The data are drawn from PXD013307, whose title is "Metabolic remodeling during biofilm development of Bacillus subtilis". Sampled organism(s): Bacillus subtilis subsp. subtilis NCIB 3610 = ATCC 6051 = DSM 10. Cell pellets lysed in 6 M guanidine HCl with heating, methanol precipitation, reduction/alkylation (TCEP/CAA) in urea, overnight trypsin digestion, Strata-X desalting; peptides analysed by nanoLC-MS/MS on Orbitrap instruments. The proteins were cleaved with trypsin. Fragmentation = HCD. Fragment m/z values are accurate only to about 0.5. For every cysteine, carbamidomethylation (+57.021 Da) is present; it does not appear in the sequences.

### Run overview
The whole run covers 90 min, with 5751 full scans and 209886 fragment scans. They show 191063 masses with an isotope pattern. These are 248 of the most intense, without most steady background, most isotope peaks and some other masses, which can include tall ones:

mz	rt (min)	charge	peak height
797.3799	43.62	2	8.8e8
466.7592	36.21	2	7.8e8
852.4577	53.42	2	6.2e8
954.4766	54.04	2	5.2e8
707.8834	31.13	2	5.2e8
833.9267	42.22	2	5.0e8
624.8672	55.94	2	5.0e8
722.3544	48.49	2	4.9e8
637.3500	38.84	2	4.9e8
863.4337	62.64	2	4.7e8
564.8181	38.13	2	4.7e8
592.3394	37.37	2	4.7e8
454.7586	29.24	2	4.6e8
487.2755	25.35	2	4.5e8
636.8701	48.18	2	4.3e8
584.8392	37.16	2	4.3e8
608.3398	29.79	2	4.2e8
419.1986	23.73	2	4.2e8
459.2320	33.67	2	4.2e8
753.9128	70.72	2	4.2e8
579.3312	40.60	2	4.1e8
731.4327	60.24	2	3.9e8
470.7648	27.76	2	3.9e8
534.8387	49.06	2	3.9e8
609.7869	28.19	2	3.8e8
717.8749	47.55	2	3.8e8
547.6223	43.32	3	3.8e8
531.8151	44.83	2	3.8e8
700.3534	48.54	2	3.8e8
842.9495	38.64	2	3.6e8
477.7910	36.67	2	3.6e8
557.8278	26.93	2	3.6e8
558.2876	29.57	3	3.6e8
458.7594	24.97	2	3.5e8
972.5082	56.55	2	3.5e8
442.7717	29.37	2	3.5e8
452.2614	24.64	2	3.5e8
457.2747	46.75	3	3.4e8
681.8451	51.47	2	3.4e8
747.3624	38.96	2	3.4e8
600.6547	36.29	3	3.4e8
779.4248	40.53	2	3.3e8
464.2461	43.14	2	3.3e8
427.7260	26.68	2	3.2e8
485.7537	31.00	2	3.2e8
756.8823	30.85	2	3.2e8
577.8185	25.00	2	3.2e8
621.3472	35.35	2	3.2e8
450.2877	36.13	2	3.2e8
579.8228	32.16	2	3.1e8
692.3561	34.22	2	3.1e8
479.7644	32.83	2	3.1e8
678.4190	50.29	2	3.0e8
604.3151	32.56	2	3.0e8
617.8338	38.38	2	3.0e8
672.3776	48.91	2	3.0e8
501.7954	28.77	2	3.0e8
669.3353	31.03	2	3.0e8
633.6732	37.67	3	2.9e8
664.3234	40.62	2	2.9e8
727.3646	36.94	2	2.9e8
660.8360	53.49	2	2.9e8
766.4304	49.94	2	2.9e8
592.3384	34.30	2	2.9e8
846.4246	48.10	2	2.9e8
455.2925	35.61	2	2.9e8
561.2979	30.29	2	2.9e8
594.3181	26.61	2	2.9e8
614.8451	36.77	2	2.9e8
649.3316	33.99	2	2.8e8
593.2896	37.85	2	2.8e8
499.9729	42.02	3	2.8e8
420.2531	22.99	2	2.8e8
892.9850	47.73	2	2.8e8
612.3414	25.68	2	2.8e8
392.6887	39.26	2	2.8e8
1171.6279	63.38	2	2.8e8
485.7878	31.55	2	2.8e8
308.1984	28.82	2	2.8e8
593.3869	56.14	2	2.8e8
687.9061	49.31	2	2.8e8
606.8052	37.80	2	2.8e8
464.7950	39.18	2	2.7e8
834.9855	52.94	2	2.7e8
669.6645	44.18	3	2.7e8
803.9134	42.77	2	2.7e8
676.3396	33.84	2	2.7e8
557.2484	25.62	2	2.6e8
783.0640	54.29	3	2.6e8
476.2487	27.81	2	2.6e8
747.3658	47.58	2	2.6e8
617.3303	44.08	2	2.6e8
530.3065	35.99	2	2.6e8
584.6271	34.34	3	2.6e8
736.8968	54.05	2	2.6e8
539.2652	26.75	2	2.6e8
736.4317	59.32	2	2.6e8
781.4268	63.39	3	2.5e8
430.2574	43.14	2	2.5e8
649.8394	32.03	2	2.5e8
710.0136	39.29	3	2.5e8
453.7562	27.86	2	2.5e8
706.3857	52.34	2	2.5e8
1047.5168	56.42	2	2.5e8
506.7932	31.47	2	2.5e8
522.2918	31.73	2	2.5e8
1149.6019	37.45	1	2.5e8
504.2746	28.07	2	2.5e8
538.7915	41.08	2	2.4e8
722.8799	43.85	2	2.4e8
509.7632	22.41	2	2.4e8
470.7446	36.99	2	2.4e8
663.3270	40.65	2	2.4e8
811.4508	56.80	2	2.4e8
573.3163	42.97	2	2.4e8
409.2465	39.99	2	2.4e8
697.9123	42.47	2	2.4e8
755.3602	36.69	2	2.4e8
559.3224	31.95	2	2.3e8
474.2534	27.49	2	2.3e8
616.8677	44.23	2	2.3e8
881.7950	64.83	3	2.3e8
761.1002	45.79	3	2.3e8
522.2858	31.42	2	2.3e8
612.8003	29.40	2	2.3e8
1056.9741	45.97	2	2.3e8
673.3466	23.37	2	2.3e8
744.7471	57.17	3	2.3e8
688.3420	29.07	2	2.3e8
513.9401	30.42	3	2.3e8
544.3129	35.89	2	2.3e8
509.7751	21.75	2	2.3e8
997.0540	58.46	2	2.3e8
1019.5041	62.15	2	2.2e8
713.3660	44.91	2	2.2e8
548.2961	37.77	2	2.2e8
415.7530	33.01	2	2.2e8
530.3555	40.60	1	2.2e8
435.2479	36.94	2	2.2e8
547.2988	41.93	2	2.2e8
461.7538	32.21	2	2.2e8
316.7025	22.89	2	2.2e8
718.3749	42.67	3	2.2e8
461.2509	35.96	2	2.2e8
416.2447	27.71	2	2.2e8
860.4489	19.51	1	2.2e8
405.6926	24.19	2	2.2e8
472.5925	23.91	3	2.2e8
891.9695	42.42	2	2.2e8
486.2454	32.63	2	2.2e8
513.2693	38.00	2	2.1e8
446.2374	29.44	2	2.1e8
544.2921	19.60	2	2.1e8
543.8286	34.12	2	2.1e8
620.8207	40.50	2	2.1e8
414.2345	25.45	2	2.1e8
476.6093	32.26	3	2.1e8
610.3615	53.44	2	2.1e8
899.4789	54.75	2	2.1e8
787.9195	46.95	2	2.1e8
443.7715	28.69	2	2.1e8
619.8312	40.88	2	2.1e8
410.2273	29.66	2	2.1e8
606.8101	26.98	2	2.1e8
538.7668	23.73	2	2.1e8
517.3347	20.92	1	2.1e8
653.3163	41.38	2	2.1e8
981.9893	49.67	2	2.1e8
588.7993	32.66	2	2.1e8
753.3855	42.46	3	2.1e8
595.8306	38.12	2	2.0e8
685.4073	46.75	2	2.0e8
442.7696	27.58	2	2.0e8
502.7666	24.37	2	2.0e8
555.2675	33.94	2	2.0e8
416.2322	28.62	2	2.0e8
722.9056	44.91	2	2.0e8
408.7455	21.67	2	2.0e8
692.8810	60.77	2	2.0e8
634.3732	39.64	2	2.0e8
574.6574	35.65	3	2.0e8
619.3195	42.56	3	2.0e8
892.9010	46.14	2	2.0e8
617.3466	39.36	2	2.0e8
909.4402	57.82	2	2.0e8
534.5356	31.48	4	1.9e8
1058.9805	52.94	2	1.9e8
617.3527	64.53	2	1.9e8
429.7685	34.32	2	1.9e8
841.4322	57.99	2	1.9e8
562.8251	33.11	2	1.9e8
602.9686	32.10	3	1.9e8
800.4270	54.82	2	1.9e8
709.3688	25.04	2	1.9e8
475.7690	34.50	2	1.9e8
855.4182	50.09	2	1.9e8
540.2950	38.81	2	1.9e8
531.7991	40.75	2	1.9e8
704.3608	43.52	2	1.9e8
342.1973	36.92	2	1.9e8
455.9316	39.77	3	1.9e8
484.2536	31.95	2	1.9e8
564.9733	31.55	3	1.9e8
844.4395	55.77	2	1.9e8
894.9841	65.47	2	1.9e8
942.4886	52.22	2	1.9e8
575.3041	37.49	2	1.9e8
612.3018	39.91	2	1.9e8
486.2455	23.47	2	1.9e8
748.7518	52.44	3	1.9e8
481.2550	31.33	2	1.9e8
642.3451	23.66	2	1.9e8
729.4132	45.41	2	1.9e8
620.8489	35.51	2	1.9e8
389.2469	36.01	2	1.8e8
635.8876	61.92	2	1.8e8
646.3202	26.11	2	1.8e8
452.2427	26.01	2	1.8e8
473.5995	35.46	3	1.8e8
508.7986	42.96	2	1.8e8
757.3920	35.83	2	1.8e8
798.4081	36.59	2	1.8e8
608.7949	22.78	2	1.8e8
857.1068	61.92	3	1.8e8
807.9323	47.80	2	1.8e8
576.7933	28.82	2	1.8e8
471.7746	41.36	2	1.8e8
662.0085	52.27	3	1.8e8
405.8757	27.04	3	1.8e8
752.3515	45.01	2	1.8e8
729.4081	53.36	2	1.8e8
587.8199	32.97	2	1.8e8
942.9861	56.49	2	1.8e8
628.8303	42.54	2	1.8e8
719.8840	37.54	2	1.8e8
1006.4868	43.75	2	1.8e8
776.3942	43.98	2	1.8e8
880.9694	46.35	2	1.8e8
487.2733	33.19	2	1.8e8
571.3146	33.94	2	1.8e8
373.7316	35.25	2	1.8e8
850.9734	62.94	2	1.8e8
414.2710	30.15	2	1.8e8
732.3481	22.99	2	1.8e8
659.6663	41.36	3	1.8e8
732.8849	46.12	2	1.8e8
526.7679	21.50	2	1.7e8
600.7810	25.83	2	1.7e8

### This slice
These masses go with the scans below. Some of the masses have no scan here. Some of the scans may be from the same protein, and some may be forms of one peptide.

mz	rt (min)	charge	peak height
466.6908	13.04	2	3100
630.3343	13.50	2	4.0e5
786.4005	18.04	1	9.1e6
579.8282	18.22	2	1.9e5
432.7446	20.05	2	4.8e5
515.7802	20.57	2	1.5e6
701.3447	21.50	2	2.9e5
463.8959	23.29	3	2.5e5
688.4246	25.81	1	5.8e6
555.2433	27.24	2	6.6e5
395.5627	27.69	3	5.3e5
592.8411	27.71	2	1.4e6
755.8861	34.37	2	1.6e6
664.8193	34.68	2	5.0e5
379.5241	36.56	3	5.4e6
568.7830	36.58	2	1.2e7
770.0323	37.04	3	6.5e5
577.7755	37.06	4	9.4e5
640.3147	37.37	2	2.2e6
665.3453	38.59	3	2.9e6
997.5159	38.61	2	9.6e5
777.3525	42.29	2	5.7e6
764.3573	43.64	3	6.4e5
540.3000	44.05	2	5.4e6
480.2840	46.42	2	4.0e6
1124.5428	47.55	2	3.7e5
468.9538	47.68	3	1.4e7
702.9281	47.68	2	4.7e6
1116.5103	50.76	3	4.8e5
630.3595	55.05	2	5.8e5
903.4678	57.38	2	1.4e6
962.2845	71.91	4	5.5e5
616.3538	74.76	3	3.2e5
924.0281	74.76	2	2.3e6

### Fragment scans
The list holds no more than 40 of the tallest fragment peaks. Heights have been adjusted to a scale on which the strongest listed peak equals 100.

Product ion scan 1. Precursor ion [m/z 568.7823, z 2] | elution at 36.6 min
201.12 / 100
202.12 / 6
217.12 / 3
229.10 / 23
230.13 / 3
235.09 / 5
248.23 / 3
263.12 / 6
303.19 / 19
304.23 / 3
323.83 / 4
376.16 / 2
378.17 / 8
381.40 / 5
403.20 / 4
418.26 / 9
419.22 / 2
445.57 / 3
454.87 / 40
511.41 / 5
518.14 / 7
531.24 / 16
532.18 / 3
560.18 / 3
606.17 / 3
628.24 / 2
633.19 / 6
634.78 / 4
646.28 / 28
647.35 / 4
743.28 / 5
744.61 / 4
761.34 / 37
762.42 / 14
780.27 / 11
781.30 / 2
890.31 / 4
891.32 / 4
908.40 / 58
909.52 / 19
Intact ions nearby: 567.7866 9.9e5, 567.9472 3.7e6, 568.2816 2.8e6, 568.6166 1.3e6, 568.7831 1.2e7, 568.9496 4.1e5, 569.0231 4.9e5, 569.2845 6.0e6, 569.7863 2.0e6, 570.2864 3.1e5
Leading candidate: DIFDDIDRK, 0.99
Source protein: Putative lipoprotein YvcA (yvcA, O06965)
Annotated peaks:
m/z 201.12: a2
m/z 908.40: y7
m/z 454.87: y7++
m/z 761.34: y6
m/z 646.28: y5
m/z 229.10: b2
m/z 909.52: y7 13C
m/z 303.19: y2
m/z 531.24: y4
m/z 762.42: y6 13C
m/z 418.26: y3
m/z 511.41: y8++
m/z 743.28: y6-H2O
m/z 890.31: y7-H2O
m/z 647.35: y5 13C
m/z 323.83: y5++
m/z 532.18: y4 13C
m/z 606.17: b5
m/z 628.24: y5-H2O
m/z 419.22: y3 13C
m/z 376.16: b3

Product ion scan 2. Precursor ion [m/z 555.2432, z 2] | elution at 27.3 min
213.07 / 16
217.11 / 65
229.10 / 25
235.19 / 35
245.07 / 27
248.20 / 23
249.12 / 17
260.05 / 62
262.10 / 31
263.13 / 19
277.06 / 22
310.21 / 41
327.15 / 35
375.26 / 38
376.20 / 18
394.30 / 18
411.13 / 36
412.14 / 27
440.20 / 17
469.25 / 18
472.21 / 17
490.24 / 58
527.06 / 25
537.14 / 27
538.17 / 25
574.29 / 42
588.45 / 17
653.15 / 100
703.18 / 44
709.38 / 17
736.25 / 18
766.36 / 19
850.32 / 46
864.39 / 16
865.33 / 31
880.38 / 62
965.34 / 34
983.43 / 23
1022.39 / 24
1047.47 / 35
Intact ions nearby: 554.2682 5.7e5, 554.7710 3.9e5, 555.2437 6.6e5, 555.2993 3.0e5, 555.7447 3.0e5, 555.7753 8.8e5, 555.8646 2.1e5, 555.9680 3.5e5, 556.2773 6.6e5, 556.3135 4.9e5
Leading candidate: SGDFEYTYK, 0.99
Source protein: Methyl-accepting chemotaxis protein TlpA (tlpA, P39216)
Annotated peaks:
m/z 260.05: b3
m/z 850.32: y6
m/z 703.18: y5
m/z 574.29: y4
m/z 310.21: y2
m/z 411.13: y3
m/z 965.34: y7
m/z 1022.39: y8

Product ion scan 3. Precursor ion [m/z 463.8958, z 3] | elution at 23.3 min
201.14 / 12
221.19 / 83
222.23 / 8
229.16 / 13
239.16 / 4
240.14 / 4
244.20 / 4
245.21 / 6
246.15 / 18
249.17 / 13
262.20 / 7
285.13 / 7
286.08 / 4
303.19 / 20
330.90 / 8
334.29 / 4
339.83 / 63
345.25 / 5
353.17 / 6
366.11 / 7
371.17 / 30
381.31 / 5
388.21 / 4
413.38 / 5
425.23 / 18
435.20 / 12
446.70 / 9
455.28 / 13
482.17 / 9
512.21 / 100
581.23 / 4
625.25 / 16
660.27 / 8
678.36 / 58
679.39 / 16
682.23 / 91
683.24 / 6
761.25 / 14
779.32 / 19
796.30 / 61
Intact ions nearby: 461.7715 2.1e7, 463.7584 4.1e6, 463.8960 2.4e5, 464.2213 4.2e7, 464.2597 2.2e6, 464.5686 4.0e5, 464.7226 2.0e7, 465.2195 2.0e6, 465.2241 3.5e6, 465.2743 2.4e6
Leading candidate: not identified

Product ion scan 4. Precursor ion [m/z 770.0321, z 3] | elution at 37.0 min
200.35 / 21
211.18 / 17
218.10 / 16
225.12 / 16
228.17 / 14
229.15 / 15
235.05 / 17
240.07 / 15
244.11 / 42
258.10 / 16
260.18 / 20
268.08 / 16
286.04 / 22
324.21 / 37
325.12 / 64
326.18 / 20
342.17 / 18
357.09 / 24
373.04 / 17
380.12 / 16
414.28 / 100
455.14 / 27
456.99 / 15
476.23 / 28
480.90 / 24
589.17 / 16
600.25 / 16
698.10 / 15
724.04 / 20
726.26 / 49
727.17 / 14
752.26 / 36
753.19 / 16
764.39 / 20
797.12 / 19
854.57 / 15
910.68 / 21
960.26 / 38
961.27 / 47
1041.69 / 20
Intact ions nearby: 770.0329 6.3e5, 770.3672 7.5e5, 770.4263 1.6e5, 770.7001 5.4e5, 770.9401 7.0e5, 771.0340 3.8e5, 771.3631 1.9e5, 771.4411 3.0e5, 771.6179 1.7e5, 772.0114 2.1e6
Leading candidate: QVNMQDFLDQEPHHLSGGQK, 0.90
Source protein: Energy-coupling factor transporter ATP-binding protein EcfA1 (ecfA, P40735)
Annotated peaks:
m/z 325.12: b3-NH3
m/z 726.26: y7
m/z 960.26: y9 or b16++
m/z 324.21: b3-H2O
m/z 476.23: y5
m/z 455.14: b4-H2O
m/z 480.90: y9++
m/z 797.12: y14++
m/z 342.17: b3
m/z 589.17: y6
m/z 600.25: y11-H2O++
m/z 258.10: y2-NH3
m/z 854.57: y15++
m/z 727.17: y7 13C
m/z 228.17: b2

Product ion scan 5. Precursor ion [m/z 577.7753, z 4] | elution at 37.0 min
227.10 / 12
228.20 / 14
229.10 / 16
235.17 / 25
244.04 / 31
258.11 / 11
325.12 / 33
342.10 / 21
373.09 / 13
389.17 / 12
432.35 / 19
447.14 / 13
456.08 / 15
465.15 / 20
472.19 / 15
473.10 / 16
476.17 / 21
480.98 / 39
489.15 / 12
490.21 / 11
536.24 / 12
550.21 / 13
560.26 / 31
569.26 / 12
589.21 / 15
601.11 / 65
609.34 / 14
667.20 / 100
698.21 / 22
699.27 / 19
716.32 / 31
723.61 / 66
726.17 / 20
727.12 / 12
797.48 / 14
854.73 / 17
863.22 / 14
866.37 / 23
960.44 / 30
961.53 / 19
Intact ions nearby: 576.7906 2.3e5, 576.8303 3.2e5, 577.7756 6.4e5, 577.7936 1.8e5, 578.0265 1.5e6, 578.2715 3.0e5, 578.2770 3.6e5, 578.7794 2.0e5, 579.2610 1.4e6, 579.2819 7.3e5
Same neutral mass as scan 4, in a different charge state and at about the same time. Recurring here: scan 4's b3, y5, y6, y7, y9++ and y15++.
Leading candidate: QVNMQDFLDQEPHHLSGGQK, 0.99
Source protein: Energy-coupling factor transporter ATP-binding protein EcfA1 (ecfA, P40735)
Annotated peaks:
m/z 667.20: y12++
m/z 723.61: y13++ or b12++
m/z 601.11: b5
m/z 480.98: y9++
m/z 716.32: b6
m/z 960.44: y9
m/z 698.21: b6-H2O
m/z 476.17: y5
m/z 342.10: b3
m/z 726.17: y7
m/z 432.35: y8++ or b7++
m/z 961.53: y9 13C
m/z 854.73: y15++
m/z 473.10: b4
m/z 589.21: y6
m/z 456.08: b4-NH3
m/z 863.22: b7 or y8
m/z 609.34: y11++
m/z 727.12: y7 13C
m/z 536.24: y10-H2O++
m/z 389.17: y4

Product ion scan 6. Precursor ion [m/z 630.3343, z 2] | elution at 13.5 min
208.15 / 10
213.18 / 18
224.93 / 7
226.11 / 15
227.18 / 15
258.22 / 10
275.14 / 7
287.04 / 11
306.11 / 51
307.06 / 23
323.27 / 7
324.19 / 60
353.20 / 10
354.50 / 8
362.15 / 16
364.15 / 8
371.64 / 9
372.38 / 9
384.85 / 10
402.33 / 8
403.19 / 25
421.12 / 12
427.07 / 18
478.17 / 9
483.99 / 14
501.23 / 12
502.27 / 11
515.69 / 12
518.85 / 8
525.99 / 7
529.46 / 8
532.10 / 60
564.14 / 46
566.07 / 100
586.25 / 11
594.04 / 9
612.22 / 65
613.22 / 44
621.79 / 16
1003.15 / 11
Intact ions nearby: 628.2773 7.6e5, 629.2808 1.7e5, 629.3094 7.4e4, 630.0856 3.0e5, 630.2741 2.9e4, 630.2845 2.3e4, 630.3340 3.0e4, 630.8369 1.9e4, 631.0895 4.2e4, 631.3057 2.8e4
Leading candidate: KKEEAAAQEQK, 0.98
Source protein: Spore coat protein W (cotW, Q08310)
Annotated peaks:
m/z 566.07: y10++
m/z 532.10: y4
m/z 1003.15: y9
m/z 586.25: b5
m/z 275.14: y2

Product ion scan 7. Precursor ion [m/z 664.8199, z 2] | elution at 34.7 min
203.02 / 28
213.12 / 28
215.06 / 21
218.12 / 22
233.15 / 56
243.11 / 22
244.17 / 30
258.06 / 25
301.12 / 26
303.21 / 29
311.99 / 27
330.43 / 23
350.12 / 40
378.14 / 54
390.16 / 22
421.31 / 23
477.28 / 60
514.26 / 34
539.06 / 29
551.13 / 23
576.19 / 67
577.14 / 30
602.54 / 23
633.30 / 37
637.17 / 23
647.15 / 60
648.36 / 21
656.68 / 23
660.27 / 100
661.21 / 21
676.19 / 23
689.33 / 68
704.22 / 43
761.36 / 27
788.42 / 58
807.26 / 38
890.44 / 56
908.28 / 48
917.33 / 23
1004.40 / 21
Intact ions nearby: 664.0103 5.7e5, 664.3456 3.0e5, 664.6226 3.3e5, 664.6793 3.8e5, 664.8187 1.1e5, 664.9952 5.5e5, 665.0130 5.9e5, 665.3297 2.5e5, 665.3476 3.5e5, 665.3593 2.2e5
Leading candidate: MAFATSQTTGWK, 0.90
Source protein: Methyl-accepting chemotaxis protein TlpA (tlpA, P39216)
Annotated peaks:
m/z 908.28: y8
m/z 350.12: b3
m/z 807.26: y7
m/z 203.02: b2
m/z 421.31: b4
m/z 390.16: y3

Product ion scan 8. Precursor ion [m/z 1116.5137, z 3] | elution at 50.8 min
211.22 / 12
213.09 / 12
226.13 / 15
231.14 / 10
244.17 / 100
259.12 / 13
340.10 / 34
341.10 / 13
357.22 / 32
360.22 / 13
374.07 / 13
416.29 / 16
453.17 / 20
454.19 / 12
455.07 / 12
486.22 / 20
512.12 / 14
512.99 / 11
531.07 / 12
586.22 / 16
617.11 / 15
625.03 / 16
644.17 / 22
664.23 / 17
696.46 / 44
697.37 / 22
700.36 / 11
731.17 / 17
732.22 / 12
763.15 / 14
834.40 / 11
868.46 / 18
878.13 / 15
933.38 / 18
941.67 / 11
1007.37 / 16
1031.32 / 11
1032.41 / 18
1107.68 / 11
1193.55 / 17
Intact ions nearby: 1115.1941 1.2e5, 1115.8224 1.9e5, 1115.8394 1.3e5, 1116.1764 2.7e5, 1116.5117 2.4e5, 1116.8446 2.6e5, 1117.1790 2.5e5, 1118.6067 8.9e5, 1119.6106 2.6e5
Leading candidate: no reliable match

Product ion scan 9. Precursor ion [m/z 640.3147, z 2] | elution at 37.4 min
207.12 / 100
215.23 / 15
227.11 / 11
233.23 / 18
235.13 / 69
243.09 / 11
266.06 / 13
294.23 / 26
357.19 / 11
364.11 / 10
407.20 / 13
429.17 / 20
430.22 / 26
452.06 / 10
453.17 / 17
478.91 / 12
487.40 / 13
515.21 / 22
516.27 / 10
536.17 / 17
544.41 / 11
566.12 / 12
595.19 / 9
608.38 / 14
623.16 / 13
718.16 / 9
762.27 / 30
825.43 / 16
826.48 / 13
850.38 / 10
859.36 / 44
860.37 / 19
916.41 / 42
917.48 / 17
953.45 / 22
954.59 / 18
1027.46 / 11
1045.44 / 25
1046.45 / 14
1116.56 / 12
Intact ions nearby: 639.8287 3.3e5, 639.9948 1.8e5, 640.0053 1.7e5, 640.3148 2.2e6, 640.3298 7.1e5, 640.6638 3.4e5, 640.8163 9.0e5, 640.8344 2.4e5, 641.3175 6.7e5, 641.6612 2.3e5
Leading candidate: YAEGPPEEIFK, 0.99
Source protein: Energy-coupling factor transporter ATP-binding protein EcfA1 (ecfA, P40735)
Annotated peaks:
m/z 207.12: a2
m/z 235.13: b2
m/z 859.36: y7
m/z 916.41: y8
m/z 762.27: y6
m/z 430.22: y7++
m/z 294.23: y2
m/z 1045.44: y9
m/z 860.37: y7 13C
m/z 536.17: y4
m/z 917.48: y8 13C
m/z 1046.45: y9 13C
m/z 407.20: y3
m/z 1116.56: y10
m/z 1027.46: y9-H2O
m/z 364.11: b3

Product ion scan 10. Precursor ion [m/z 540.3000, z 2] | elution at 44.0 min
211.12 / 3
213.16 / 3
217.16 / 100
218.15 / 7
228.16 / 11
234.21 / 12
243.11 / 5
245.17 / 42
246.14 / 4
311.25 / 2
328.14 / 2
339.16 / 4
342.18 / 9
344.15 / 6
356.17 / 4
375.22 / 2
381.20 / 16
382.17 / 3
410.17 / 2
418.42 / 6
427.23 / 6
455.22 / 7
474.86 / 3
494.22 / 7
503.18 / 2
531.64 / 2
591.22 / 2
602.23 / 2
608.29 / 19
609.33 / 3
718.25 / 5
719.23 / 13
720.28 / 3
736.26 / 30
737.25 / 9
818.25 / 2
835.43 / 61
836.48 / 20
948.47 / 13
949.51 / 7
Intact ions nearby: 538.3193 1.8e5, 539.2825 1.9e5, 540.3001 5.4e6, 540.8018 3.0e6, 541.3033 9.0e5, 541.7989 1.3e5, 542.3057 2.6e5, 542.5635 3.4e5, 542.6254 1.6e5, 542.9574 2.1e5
Leading candidate: MLVQNIFSK, 0.99
Source protein: Spore coat protein W (cotW, Q08310)
Annotated peaks:
m/z 217.16: a2
m/z 835.43: y7
m/z 245.17: b2
m/z 736.26: y6
m/z 836.48: y7 13C
m/z 608.29: y5
m/z 381.20: y3
m/z 719.23: y6-NH3
m/z 948.47: y8
m/z 234.21: y2
m/z 737.25: y6 13C
m/z 455.22: b4-NH3
m/z 949.51: y8 13C
m/z 494.22: y4
m/z 418.42: y7++
m/z 344.15: b3
m/z 720.28: y6-NH3 13C
m/z 609.33: y5 13C
m/z 474.86: y8++
m/z 382.17: y3 13C
m/z 591.22: y5-NH3

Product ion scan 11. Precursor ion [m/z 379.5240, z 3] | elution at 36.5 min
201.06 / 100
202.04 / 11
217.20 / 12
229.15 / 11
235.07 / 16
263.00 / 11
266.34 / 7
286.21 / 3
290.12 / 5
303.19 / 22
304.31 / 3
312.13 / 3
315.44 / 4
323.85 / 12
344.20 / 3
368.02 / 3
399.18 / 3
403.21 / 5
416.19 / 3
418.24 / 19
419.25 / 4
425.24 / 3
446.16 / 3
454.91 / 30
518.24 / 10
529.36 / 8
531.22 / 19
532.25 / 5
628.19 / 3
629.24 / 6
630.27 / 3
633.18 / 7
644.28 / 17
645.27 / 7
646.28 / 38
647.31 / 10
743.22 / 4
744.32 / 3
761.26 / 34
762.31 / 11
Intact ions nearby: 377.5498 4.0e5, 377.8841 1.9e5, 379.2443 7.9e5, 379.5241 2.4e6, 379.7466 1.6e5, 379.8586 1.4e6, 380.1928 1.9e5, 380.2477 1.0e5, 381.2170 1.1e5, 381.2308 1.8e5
Same neutral mass as scan 1, at another charge and at about the same time. Recurring here: that scan's b2, y2, y3, y4, y5, y5++, y6 and y7++.
Leading candidate: DIFDDIDRK, 0.99
Source protein: Putative lipoprotein YvcA (yvcA, O06965)
Annotated peaks:
m/z 201.06: a2
m/z 646.28: y5
m/z 761.26: y6
m/z 454.91: y7++
m/z 303.19: y2
m/z 418.24: y3
m/z 531.22: y4
m/z 323.85: y5++
m/z 229.15: b2
m/z 762.31: y6 13C
m/z 647.31: y5 13C
m/z 266.34: y4++
m/z 532.25: y4 13C
m/z 419.25: y3 13C
m/z 286.21: y2-NH3

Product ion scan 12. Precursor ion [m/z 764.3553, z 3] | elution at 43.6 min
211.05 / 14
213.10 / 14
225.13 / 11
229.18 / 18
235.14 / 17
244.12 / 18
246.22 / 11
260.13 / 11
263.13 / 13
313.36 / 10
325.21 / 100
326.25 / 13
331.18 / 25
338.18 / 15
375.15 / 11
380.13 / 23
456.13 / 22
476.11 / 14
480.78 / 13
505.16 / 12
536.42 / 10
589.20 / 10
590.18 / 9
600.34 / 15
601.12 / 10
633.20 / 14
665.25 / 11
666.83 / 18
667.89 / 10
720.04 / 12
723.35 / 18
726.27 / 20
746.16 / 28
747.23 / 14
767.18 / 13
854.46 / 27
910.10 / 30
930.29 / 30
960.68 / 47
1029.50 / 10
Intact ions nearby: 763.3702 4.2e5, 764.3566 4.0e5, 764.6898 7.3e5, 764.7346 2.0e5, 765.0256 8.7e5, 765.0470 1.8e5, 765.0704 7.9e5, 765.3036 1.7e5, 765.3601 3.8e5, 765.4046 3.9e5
Relative to scan 5, the neutral mass is about 17.03 Da lighter. Recurring here: that scan's y5, y6, y7, y9 and y15++. Moved by the same mass: scan 5's b3 to 325.21, b4 to 456.13.
Leading candidate: [Gln->pyro-Glu]-QVNMQDFLDQEPHHLSGGQK, 0.99
Source protein: Energy-coupling factor transporter ATP-binding protein EcfA1 (ecfA, P40735)
Annotated peaks:
m/z 325.21: b3
m/z 960.68: y9
m/z 854.46: y15++
m/z 456.13: b4
m/z 726.27: y7
m/z 723.35: y13++
m/z 211.05: b2
m/z 476.11: y5
m/z 589.20: y6

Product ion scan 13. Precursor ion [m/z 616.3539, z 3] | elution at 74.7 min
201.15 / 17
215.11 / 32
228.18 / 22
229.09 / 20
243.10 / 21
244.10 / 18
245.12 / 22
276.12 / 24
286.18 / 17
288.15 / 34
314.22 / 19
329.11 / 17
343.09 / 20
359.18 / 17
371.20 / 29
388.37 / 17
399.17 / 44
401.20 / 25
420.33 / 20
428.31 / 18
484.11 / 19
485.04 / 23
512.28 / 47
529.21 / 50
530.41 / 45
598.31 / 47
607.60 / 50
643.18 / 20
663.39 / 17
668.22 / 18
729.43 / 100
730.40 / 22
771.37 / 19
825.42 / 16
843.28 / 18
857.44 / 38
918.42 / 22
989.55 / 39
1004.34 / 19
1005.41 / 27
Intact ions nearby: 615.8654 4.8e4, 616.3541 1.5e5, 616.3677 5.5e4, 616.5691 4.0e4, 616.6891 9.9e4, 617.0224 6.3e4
Leading candidate: IGLDLPFSFQLSQLLR, 0.99
Source protein: Energy-coupling factor transporter ATP-binding protein EcfA1 (ecfA, P40735)
Annotated peaks:
m/z 729.43: y6
m/z 529.21: y4
m/z 598.31: y5-H2O
m/z 512.28: b5
m/z 399.17: b4
m/z 857.44: y7
m/z 288.15: y2
m/z 371.20: a4
m/z 401.20: y3
m/z 730.40: y6 13C
m/z 771.37: b14-H2O++
m/z 668.22: y11++
m/z 843.28: b8
m/z 201.15: y3++
m/z 825.42: b8-H2O

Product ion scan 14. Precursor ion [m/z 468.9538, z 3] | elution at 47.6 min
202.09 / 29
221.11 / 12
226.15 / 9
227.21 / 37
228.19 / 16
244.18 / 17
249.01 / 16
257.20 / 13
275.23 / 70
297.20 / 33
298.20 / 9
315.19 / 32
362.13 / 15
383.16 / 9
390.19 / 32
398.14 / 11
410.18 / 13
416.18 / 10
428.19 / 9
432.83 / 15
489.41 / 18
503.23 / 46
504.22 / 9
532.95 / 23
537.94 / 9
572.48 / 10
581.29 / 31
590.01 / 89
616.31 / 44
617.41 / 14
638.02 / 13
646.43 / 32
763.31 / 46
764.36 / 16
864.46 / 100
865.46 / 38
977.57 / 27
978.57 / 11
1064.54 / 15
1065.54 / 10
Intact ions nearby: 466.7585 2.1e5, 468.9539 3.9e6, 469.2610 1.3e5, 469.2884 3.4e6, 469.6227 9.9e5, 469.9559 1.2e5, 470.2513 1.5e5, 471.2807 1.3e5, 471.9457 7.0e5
Leading candidate: LINSITFLIDKK, 0.99
Source protein: Putative lipoprotein YvcA (yvcA, O06965)
Annotated peaks:
m/z 864.46: y7
m/z 590.01: y10++
m/z 275.23: y2
m/z 763.31: y6
m/z 503.23: y4
m/z 616.31: y5
m/z 865.46: y7 13C
m/z 227.21: b2
m/z 390.19: y3
m/z 646.43: y11++
m/z 977.57: y8
m/z 532.95: y9++
m/z 489.41: y8++
m/z 764.36: y6 13C
m/z 432.83: y7++
m/z 1064.54: y9
m/z 617.41: y5 13C
m/z 257.20: y2-H2O
m/z 410.18: b4-H2O
m/z 978.57: y8 13C
m/z 1065.54: y9 13C
m/z 504.22: y4 13C
m/z 428.19: b4

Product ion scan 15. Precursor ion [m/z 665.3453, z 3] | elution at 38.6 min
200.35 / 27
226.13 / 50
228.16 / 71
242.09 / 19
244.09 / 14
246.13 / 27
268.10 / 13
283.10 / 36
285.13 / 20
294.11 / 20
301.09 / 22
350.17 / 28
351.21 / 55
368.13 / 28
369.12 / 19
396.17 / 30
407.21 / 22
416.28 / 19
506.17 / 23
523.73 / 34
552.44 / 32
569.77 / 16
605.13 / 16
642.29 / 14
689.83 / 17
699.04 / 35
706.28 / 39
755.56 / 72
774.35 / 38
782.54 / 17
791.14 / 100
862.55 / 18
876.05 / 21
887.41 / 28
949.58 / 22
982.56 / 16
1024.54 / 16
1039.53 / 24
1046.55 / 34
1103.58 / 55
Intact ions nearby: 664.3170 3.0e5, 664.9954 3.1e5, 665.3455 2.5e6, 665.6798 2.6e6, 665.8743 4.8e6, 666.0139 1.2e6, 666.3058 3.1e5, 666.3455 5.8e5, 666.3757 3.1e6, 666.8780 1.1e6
Leading candidate: ENGLALEENHLTQEGLVK, 0.99
Source protein: Energy-coupling factor transporter ATP-binding protein EcfA1 (ecfA, P40735)
Annotated peaks:
m/z 791.14: y14++
m/z 755.56: y13++
m/z 228.16: y2-H2O
m/z 774.35: y7
m/z 283.10: b3-H2O
m/z 699.04: y12++
m/z 396.17: b4-H2O
m/z 887.41: y8
m/z 246.13: y2
m/z 301.09: b3
m/z 876.05: y16++
m/z 416.28: y4
m/z 689.83: y12-H2O++
m/z 569.77: y10++
m/z 1024.54: y9
m/z 244.09: b2

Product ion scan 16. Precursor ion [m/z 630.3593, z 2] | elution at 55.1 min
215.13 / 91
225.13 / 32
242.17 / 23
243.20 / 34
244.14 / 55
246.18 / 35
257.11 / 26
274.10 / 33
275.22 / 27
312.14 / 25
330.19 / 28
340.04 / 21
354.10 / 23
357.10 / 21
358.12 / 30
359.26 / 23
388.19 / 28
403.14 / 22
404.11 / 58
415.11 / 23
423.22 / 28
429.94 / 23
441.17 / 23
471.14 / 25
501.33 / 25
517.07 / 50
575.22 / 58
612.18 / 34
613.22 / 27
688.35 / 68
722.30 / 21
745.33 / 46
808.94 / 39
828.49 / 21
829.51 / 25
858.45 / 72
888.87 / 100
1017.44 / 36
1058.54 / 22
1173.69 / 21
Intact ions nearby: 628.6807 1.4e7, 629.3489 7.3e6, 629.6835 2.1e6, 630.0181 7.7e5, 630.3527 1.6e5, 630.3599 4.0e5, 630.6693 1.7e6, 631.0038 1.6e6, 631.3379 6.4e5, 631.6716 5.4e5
Leading candidate: EIESLISEIVK, 0.90
Source protein: Methyl-accepting chemotaxis protein TlpA (tlpA, P39216)
Annotated peaks:
m/z 215.13: a2
m/z 688.35: y6
m/z 575.22: y5
m/z 1017.44: y9
m/z 246.18: y2
m/z 243.20: b2
m/z 225.13: b2-H2O
m/z 471.14: y4-NH3
m/z 441.17: b4-H2O
m/z 354.10: b3-H2O

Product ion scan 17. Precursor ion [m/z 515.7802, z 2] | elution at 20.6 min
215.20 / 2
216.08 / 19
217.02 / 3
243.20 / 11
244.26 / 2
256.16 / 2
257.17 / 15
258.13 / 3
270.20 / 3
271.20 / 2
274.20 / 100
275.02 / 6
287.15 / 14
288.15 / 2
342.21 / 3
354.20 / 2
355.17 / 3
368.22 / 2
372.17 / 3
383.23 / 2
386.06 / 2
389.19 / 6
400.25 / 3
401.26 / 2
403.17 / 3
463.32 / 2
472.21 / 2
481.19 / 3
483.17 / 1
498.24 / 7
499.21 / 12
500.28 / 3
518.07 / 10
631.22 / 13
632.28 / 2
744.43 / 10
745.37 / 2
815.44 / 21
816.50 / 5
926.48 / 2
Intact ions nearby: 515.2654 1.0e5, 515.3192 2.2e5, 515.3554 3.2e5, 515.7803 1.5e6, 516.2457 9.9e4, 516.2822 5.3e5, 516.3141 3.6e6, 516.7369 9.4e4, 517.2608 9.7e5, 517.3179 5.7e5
Leading candidate: SQALIENQK, 0.99
Source protein: Spore coat protein W (cotW, Q08310)
Annotated peaks:
m/z 815.44: y7
m/z 216.08: b2
m/z 257.17: y2-H2O
m/z 287.15: b3
m/z 631.22: y5
m/z 744.43: y6
m/z 518.07: y4
m/z 389.19: y3
m/z 816.50: y7 13C
m/z 400.25: b4
m/z 270.20: b3-NH3
m/z 745.37: y6 13C
m/z 472.21: y8++
m/z 632.28: y5 13C
m/z 926.48: y8-NH3

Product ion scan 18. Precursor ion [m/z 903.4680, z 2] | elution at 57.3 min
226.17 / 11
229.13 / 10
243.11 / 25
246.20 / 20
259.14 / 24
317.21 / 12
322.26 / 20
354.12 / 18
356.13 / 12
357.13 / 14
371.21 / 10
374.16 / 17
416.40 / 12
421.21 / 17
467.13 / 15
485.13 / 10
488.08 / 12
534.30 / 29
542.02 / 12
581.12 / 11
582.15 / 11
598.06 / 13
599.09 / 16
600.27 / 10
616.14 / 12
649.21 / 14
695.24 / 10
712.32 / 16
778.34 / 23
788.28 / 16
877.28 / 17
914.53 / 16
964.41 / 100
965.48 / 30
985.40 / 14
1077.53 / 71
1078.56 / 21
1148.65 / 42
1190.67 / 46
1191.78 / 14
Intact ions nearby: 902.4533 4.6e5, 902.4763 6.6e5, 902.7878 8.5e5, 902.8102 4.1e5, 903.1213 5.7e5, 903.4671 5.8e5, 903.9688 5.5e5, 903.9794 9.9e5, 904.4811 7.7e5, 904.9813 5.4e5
Leading candidate: MNQNQLISVEDIVFR, 0.99
Source protein: Energy-coupling factor transporter ATP-binding protein EcfA1 (ecfA, P40735)
Annotated peaks:
m/z 964.41: y8
m/z 1077.53: y9
m/z 1190.67: y10
m/z 965.48: y8 13C
m/z 534.30: y4
m/z 778.34: y6
m/z 1078.56: y9 13C
m/z 246.20: b2
m/z 322.26: y2
m/z 877.28: y7
m/z 421.21: y3
m/z 374.16: b3
m/z 599.09: b5-NH3
m/z 712.32: b6-NH3
m/z 649.21: y5
m/z 357.13: b3-NH3
m/z 1191.78: y10 13C
m/z 598.06: b5-H2O
m/z 488.08: b4
m/z 356.13: b3-H2O
m/z 616.14: b5
m/z 229.13: b2-NH3

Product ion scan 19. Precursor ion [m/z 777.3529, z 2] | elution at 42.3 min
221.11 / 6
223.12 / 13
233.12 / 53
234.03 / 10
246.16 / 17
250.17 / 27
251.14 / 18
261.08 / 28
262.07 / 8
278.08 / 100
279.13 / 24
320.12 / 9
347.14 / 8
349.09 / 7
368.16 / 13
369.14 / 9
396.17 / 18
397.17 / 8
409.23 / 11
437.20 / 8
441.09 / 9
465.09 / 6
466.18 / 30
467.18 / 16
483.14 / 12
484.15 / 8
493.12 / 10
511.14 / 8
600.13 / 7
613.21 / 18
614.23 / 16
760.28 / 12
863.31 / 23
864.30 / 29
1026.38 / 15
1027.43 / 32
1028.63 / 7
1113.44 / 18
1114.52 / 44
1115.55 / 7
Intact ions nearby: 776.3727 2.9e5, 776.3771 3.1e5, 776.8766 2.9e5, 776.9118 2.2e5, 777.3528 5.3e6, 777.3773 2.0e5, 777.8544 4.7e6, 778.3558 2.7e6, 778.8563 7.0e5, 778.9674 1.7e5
Leading candidate: YNYSYSYFGYVK, 0.99
Source protein: Putative lipoprotein YvcA (yvcA, O06965)
Annotated peaks:
m/z 278.08: b2
m/z 466.18: y4
m/z 261.08: b2-NH3
m/z 250.17: a2
m/z 863.31: y7
m/z 1113.44: y9
m/z 613.21: y5
m/z 246.16: y2
m/z 1026.38: y8
m/z 760.28: b6-H2O
m/z 409.23: y3
m/z 441.09: b3
m/z 511.14: b4-NH3

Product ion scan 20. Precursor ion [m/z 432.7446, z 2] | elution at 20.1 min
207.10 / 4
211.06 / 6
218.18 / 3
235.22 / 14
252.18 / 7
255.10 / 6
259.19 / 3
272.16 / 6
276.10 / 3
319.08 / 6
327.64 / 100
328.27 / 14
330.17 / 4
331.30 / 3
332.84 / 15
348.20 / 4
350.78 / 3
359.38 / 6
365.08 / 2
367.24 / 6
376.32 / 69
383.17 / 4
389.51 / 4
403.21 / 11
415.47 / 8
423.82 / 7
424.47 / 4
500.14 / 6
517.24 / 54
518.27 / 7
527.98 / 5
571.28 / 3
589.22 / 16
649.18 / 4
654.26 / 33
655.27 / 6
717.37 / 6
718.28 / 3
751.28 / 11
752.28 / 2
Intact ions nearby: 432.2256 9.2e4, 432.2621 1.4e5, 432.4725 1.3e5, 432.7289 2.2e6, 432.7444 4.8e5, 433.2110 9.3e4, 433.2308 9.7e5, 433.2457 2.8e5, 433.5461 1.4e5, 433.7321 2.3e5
Leading candidate: FKEELAK, 0.98
Source protein: Spore coat protein W (cotW, Q08310)
Annotated peaks:
m/z 517.24: b4-NH3
m/z 589.22: y5
m/z 518.27: b4-NH3 13C
m/z 717.37: y6
m/z 276.10: b2
m/z 571.28: y5-H2O
m/z 218.18: y2
m/z 259.19: b2-NH3

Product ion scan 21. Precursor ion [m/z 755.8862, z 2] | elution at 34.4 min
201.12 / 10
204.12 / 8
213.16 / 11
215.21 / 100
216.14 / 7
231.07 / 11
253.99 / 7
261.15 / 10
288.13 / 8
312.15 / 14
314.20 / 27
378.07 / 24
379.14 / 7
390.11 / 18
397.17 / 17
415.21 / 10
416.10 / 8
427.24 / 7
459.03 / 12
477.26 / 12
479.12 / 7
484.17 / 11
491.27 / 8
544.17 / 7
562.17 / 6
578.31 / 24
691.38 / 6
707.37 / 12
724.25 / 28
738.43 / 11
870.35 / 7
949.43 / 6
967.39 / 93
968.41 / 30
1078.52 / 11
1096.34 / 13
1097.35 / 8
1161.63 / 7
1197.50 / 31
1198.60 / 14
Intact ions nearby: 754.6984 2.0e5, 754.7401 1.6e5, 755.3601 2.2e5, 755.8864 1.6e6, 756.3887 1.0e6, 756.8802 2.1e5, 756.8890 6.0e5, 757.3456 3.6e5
Leading candidate: TIVTEPYESISSGK, 0.99
Source protein: Methyl-accepting chemotaxis protein TlpA (tlpA, P39216)
Annotated peaks:
m/z 215.21: b2
m/z 967.39: y9
m/z 1197.50: y11
m/z 968.41: y9 13C
m/z 314.20: b3
m/z 578.31: y6
m/z 378.07: y4
m/z 397.17: b4-H2O
m/z 1198.60: y11 13C
m/z 1096.34: y10
m/z 707.37: y7
m/z 484.17: y9++
m/z 1078.52: y10-H2O
m/z 415.21: b4
m/z 1097.35: y10 13C
m/z 204.12: y2
m/z 491.27: y5
m/z 379.14: y4 13C
m/z 544.17: b5
m/z 870.35: y8
m/z 949.43: y9-H2O

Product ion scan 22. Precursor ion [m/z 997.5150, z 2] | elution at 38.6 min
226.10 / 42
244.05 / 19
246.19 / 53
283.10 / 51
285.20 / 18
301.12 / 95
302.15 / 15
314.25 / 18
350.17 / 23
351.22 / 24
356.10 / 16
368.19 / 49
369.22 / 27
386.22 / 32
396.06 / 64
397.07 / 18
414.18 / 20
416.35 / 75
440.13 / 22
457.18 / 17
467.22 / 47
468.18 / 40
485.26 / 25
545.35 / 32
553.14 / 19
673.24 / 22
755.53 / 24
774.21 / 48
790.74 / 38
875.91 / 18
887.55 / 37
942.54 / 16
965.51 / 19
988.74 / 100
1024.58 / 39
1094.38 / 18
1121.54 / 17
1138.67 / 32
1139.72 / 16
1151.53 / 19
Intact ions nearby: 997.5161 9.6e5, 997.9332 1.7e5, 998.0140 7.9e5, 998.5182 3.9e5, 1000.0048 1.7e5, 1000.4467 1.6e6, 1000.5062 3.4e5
Same neutral mass as scan 15, at another charge and at about the same time. The peaks in common include scan 15's b2, b3, y2, y4, y8, y9, y13++ and y16++.
Leading candidate: ENGLALEENHLTQEGLVK, 0.99
Source protein: Energy-coupling factor transporter ATP-binding protein EcfA1 (ecfA, P40735)
Annotated peaks:
m/z 988.74: parent-H2O++
m/z 301.12: b3
m/z 416.35: y4
m/z 246.19: y2
m/z 283.10: b3-H2O
m/z 467.22: b5-H2O
m/z 226.10: b2-H2O
m/z 1024.58: y9
m/z 887.55: y8
m/z 545.35: y5
m/z 386.22: a4
m/z 1138.67: y10
m/z 485.26: b5
m/z 755.53: y13++
m/z 414.18: b4
m/z 244.05: b2
m/z 875.91: y16++
m/z 457.18: a5
m/z 1121.54: y10-NH3
m/z 1139.72: y10 13C

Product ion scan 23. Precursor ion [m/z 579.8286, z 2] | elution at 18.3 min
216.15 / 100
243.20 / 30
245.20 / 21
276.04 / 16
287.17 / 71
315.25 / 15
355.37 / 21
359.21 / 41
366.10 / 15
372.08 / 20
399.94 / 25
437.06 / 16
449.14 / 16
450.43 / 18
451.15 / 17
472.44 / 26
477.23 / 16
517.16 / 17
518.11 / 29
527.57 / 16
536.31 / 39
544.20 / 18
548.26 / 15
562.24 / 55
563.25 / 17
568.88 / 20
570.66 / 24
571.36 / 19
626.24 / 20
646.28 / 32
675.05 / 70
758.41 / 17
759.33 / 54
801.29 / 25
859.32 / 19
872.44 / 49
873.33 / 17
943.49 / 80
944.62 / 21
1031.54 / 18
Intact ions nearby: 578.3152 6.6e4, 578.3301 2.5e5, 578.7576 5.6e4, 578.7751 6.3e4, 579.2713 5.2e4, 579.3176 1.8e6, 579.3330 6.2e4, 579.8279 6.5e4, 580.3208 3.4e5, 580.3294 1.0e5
Against scan 17, the neutral mass is about 128.10 Da heavier. The peaks in common include that scan's b2 and b3. Shifted by that mass: scan 17's y3 to 517.16 (y4 here), y4 to 646.28 (y5 here), y5 to 759.33 (y6 here), y6 to 872.44 (y7 here), y7 to 943.49 (y8 here).
Leading candidate: SQALIENQKK, 0.99
Source protein: Spore coat protein W (cotW, Q08310)
Annotated peaks:
m/z 216.15: b2
m/z 943.49: y8
m/z 287.17: b3
m/z 759.33: y6
m/z 872.44: y7
m/z 536.31: y9++
m/z 646.28: y5
m/z 472.44: y8++
m/z 570.66: parent-H2O++
m/z 944.62: y8 13C
m/z 372.08: a4
m/z 517.16: y4
m/z 873.33: y7 13C

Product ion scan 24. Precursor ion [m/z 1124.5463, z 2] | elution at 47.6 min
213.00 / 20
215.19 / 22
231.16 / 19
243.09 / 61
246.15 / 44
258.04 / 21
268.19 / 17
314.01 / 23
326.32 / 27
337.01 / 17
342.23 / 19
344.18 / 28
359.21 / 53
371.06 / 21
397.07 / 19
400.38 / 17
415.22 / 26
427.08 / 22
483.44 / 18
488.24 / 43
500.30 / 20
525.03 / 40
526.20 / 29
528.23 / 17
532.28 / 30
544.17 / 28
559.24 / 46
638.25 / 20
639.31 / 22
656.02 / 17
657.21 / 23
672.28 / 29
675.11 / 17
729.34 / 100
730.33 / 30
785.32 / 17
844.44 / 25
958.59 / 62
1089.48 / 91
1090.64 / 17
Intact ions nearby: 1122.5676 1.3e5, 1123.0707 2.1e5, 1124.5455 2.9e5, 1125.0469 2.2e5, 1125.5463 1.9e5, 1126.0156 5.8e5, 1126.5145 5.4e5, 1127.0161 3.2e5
Leading candidate: IETTTEQINEMNDGLAELAR, 0.99
Source protein: Methyl-accepting chemotaxis protein TlpA (tlpA, P39216)
Annotated peaks:
m/z 729.34: y7
m/z 1089.48: y10
m/z 958.59: y9
m/z 243.09: b2
m/z 359.21: y3
m/z 559.24: y5
m/z 246.15: y2
m/z 488.24: y4
m/z 730.33: y7 13C
m/z 672.28: y6
m/z 344.18: b3
m/z 844.44: y8
m/z 657.21: b6-H2O
m/z 215.19: a2
m/z 342.23: y3-NH3
m/z 528.23: b5-H2O
m/z 1090.64: y10 13C
m/z 785.32: b7-H2O

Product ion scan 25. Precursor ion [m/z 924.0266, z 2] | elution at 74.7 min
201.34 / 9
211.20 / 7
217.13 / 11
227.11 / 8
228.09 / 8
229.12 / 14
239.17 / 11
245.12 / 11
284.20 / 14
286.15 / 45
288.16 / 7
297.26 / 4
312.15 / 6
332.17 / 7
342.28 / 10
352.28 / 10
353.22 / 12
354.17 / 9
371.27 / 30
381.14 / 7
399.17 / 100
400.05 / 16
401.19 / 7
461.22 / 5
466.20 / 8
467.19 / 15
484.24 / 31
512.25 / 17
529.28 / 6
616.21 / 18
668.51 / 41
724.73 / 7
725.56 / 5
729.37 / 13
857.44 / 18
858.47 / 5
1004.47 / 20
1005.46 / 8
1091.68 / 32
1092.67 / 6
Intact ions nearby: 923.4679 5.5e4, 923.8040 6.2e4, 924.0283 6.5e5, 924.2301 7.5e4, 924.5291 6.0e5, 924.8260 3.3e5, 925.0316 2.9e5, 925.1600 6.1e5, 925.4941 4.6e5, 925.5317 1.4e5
The same neutral mass as scan 13, in a different charge state and at about the same time. The peaks in common include that scan's b4, b5, y2, y3, y4, y6, y7 and y11++.
Leading candidate: IGLDLPFSFQLSQLLR, 0.99
Source protein: Energy-coupling factor transporter ATP-binding protein EcfA1 (ecfA, P40735)
Annotated peaks:
m/z 399.17: b4
m/z 668.51: y11++
m/z 1091.68: y9
m/z 484.24: a5
m/z 371.27: a4
m/z 1004.47: y8
m/z 616.21: y5
m/z 857.44: y7
m/z 512.25: b5
m/z 400.05: b4 13C
m/z 284.20: b3
m/z 729.37: y6
m/z 1005.46: y8 13C
m/z 381.14: b4-H2O
m/z 288.16: y2
m/z 401.19: y3
m/z 724.73: y12++
m/z 1092.67: y9 13C
m/z 529.28: y4
m/z 858.47: y7 13C

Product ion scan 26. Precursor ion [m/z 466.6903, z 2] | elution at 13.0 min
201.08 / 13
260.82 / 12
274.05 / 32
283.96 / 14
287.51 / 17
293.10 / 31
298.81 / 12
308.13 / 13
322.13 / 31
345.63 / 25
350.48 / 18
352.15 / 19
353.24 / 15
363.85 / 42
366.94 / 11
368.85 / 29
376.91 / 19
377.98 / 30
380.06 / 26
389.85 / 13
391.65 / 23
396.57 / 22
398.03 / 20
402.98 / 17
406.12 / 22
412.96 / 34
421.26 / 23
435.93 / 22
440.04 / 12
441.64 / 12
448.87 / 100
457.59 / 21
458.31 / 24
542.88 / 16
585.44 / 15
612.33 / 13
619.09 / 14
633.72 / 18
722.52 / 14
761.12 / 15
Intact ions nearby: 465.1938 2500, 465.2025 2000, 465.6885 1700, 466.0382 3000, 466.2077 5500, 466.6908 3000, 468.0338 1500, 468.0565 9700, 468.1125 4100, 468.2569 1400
Leading candidate: no confident match

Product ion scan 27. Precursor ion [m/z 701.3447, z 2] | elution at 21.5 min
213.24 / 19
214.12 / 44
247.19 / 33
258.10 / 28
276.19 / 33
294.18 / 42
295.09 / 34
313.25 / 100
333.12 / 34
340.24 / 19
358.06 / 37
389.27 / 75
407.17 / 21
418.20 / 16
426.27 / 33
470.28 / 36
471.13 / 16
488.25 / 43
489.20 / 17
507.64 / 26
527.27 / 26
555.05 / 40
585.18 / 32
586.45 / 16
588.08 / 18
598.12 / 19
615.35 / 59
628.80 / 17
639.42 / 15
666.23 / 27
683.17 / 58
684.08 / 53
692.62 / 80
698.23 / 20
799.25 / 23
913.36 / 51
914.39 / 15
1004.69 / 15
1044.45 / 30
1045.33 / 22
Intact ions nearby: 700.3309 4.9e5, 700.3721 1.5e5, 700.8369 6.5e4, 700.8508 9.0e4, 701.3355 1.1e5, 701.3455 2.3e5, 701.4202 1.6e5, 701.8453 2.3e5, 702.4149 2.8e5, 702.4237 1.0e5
Leading candidate: TAGQMNTIDHSVK, 0.99
Source protein: Methyl-accepting chemotaxis protein TlpA (tlpA, P39216)
Annotated peaks:
m/z 692.62: parent-H2O++
m/z 615.35: y11++
m/z 913.36: y8
m/z 358.06: b4
m/z 470.28: y4
m/z 333.12: y3
m/z 585.18: y5
m/z 1044.45: y9
m/z 799.25: y7 or b8-H2O
m/z 1045.33: y9 13C
m/z 698.23: y6
m/z 914.39: y8 13C

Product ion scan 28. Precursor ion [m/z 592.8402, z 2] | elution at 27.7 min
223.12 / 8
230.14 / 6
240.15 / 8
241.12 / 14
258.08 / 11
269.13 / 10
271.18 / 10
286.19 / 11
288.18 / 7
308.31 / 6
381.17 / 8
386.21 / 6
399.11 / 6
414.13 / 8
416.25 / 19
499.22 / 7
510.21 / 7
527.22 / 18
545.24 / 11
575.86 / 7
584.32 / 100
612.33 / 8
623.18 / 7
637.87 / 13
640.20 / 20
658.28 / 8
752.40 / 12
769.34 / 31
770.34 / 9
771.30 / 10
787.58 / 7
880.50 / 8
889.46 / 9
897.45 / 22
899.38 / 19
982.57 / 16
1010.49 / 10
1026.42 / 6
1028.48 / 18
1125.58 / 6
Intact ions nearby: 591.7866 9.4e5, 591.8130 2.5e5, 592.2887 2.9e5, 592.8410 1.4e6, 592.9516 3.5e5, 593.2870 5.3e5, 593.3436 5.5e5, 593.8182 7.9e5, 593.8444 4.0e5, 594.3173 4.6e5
Leading candidate: REQLIEQIR, 0.99
Source protein: Spore coat protein W (cotW, Q08310)
Annotated peaks:
m/z 769.34: b6
m/z 897.45: b7
m/z 416.25: y3
m/z 899.38: y7
m/z 1028.48: y8
m/z 527.22: b4
m/z 752.40: b6-NH3
m/z 545.24: y4
m/z 258.08: a2
m/z 286.19: b2
m/z 771.30: y6
m/z 271.18: y2-NH3
m/z 269.13: b2-NH3
m/z 1010.49: b8
m/z 770.34: b6 13C
m/z 658.28: y5
m/z 612.33: a5
m/z 880.50: b7-NH3
m/z 414.13: b3
m/z 499.22: a4
m/z 510.21: b4-NH3
m/z 288.18: y2
m/z 623.18: b5-NH3
m/z 399.11: y3-NH3

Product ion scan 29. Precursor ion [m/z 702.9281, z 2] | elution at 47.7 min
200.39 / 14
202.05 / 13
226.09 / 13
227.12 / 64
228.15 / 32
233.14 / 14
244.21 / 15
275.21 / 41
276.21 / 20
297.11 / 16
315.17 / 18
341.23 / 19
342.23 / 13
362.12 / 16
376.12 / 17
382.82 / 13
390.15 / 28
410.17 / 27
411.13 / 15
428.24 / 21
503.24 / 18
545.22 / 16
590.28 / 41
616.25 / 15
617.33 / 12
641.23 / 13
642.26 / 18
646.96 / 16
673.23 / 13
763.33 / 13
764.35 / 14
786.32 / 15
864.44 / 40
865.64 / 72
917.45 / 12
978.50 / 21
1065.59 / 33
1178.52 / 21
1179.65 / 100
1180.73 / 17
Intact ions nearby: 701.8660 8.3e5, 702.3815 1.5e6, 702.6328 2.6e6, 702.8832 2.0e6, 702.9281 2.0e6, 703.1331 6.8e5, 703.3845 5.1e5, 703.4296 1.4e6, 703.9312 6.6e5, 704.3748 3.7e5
Same neutral mass as scan 14, in a different charge state and at about the same time. Shared peaks include scan 14's b4, y2, y3, y4, y5, y6, y7 and y10++.
Leading candidate: LINSITFLIDKK, 0.99
Source protein: Putative lipoprotein YvcA (yvcA, O06965)
Annotated peaks:
m/z 227.12: b2
m/z 590.28: y10++
m/z 275.21: y2
m/z 864.44: y7
m/z 390.15: y3
m/z 410.17: b4-H2O
m/z 1178.52: y10
m/z 428.24: b4
m/z 341.23: b3
m/z 503.24: y4
m/z 642.26: b6
m/z 616.25: y5
m/z 763.33: y6

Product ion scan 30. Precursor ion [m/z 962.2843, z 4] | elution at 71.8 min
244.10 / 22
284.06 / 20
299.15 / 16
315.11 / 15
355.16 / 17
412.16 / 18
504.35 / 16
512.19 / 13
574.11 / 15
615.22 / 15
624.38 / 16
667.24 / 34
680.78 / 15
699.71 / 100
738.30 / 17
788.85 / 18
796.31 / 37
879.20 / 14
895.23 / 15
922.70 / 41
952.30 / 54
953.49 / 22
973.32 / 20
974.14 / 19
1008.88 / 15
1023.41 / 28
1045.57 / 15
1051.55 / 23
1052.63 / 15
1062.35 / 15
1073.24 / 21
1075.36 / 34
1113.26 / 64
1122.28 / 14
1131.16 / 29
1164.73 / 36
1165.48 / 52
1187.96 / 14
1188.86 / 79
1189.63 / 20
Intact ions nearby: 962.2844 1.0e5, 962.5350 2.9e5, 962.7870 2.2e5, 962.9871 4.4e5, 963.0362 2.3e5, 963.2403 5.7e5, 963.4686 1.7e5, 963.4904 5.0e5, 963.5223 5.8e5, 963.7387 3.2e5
Leading candidate: VAIAGVIAARPDIIILDEATSMLDPIGREEVLETVR, 0.90
Source protein: Energy-coupling factor transporter ATP-binding protein EcfA1 (ecfA, P40735)
Annotated peaks:
m/z 699.71: y12++
m/z 922.70: b10 or y16++
m/z 1164.73: y32+++
m/z 1073.24: y19++
m/z 284.06: b3
m/z 412.16: b5
m/z 355.16: b4
m/z 504.35: y4
m/z 624.38: b7
m/z 1045.57: b21++
m/z 1008.88: y18++
m/z 680.78: b14++
m/z 879.20: y15++

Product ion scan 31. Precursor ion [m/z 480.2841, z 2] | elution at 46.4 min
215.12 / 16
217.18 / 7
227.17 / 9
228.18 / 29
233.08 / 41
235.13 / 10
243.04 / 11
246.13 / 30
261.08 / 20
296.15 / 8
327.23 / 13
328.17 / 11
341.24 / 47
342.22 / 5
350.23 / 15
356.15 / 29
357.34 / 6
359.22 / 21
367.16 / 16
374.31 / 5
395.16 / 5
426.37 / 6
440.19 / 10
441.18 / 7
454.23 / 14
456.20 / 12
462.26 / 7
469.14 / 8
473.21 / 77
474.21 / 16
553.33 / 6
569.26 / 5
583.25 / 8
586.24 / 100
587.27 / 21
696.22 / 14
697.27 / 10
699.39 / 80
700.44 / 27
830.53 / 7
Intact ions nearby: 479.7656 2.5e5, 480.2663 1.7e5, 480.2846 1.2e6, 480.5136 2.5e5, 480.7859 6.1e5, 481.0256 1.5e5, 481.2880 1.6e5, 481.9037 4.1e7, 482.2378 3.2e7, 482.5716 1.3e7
Leading candidate: EMLLNLVK, 0.99
Source protein: Spore coat protein W (cotW, Q08310)
Annotated peaks:
m/z 586.24: y5
m/z 699.39: y6
m/z 473.21: y4
m/z 341.24: y3-H2O
m/z 233.08: a2
m/z 246.13: y2
m/z 356.15: b3-H2O
m/z 700.44: y6 13C
m/z 359.22: y3
m/z 587.27: y5 13C
m/z 261.08: b2
m/z 474.21: y4 13C
m/z 350.23: y6++
m/z 696.22: b6-H2O
m/z 456.20: y4-NH3
m/z 243.04: b2-H2O
m/z 469.14: b4-H2O
m/z 583.25: b5-H2O
m/z 830.53: y7
m/z 357.34: b3-H2O 13C
m/z 374.31: b3
m/z 569.26: y5-NH3

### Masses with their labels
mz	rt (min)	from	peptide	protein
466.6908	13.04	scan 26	unknown	-
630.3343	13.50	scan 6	KKEEAAAQEQK	cotW
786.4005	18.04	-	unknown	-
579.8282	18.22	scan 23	SQALIENQKK	cotW
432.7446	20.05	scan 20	FKEELAK	cotW
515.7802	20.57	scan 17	SQALIENQK	cotW
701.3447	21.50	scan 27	TAGQMNTIDHSVK	tlpA
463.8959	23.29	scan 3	unknown	-
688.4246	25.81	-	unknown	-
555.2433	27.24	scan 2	SGDFEYTYK	tlpA
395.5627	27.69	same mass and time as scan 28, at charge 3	REQLIEQIR	cotW
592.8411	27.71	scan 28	REQLIEQIR	cotW
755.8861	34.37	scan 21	TIVTEPYESISSGK	tlpA
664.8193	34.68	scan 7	MAFATSQTTGWK	tlpA
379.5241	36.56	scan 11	DIFDDIDRK	yvcA
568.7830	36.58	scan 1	DIFDDIDRK	yvcA
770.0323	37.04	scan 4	QVNMQDFLDQEPHHLSGGQK	ecfA
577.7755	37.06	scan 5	QVNMQDFLDQEPHHLSGGQK	ecfA
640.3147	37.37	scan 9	YAEGPPEEIFK	ecfA
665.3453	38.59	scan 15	ENGLALEENHLTQEGLVK	ecfA
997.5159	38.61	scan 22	ENGLALEENHLTQEGLVK	ecfA
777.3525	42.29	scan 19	YNYSYSYFGYVK	yvcA
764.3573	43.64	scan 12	[Gln->pyro-Glu]-QVNMQDFLDQEPHHLSGGQK	ecfA
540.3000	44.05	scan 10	MLVQNIFSK	cotW
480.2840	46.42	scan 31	EMLLNLVK	cotW
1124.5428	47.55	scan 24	IETTTEQINEMNDGLAELAR	tlpA
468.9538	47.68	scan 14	LINSITFLIDKK	yvcA
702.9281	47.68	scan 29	LINSITFLIDKK	yvcA
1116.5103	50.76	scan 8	unknown	-
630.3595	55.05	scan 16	EIESLISEIVK	tlpA
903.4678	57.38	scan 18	MNQNQLISVEDIVFR	ecfA
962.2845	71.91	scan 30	VAIAGVIAARPDIIILDEATSMLDPIGREEVLETVR	ecfA
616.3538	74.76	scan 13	IGLDLPFSFQLSQLLR	ecfA
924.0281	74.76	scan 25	IGLDLPFSFQLSQLLR	ecfA

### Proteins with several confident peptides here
- Scans 1, 11, 14, 19 and 29: 3 peptides of Putative lipoprotein YvcA (yvcA, O06965). These scans cover residues 170-190 and 228-239 of its 241 residues.
- Scans 2, 7, 16, 21, 24 and 27: 6 peptides of Methyl-accepting chemotaxis protein TlpA (tlpA, P39216). These scans cover residues 150-163, 237-245, 251-262, 403-422, 448-460 and 531-541 of its 662 residues.
- Scans 4, 5, 9, 12, 13, 15, 18, 22, 25 and 30: 6 peptides of Energy-coupling factor transporter ATP-binding protein EcfA1 (ecfA, P40735). These scans cover residues 1-15, 129-148, 151-186, 221-231 and 239-272 of its 281 residues.
- Scans 6, 10, 17, 20, 23, 28 and 31: 7 peptides of Spore coat protein W (cotW, Q08310). These scans cover residues 7-13, 23-31, 48-55, 61-81 and 89-97 of its 105 residues.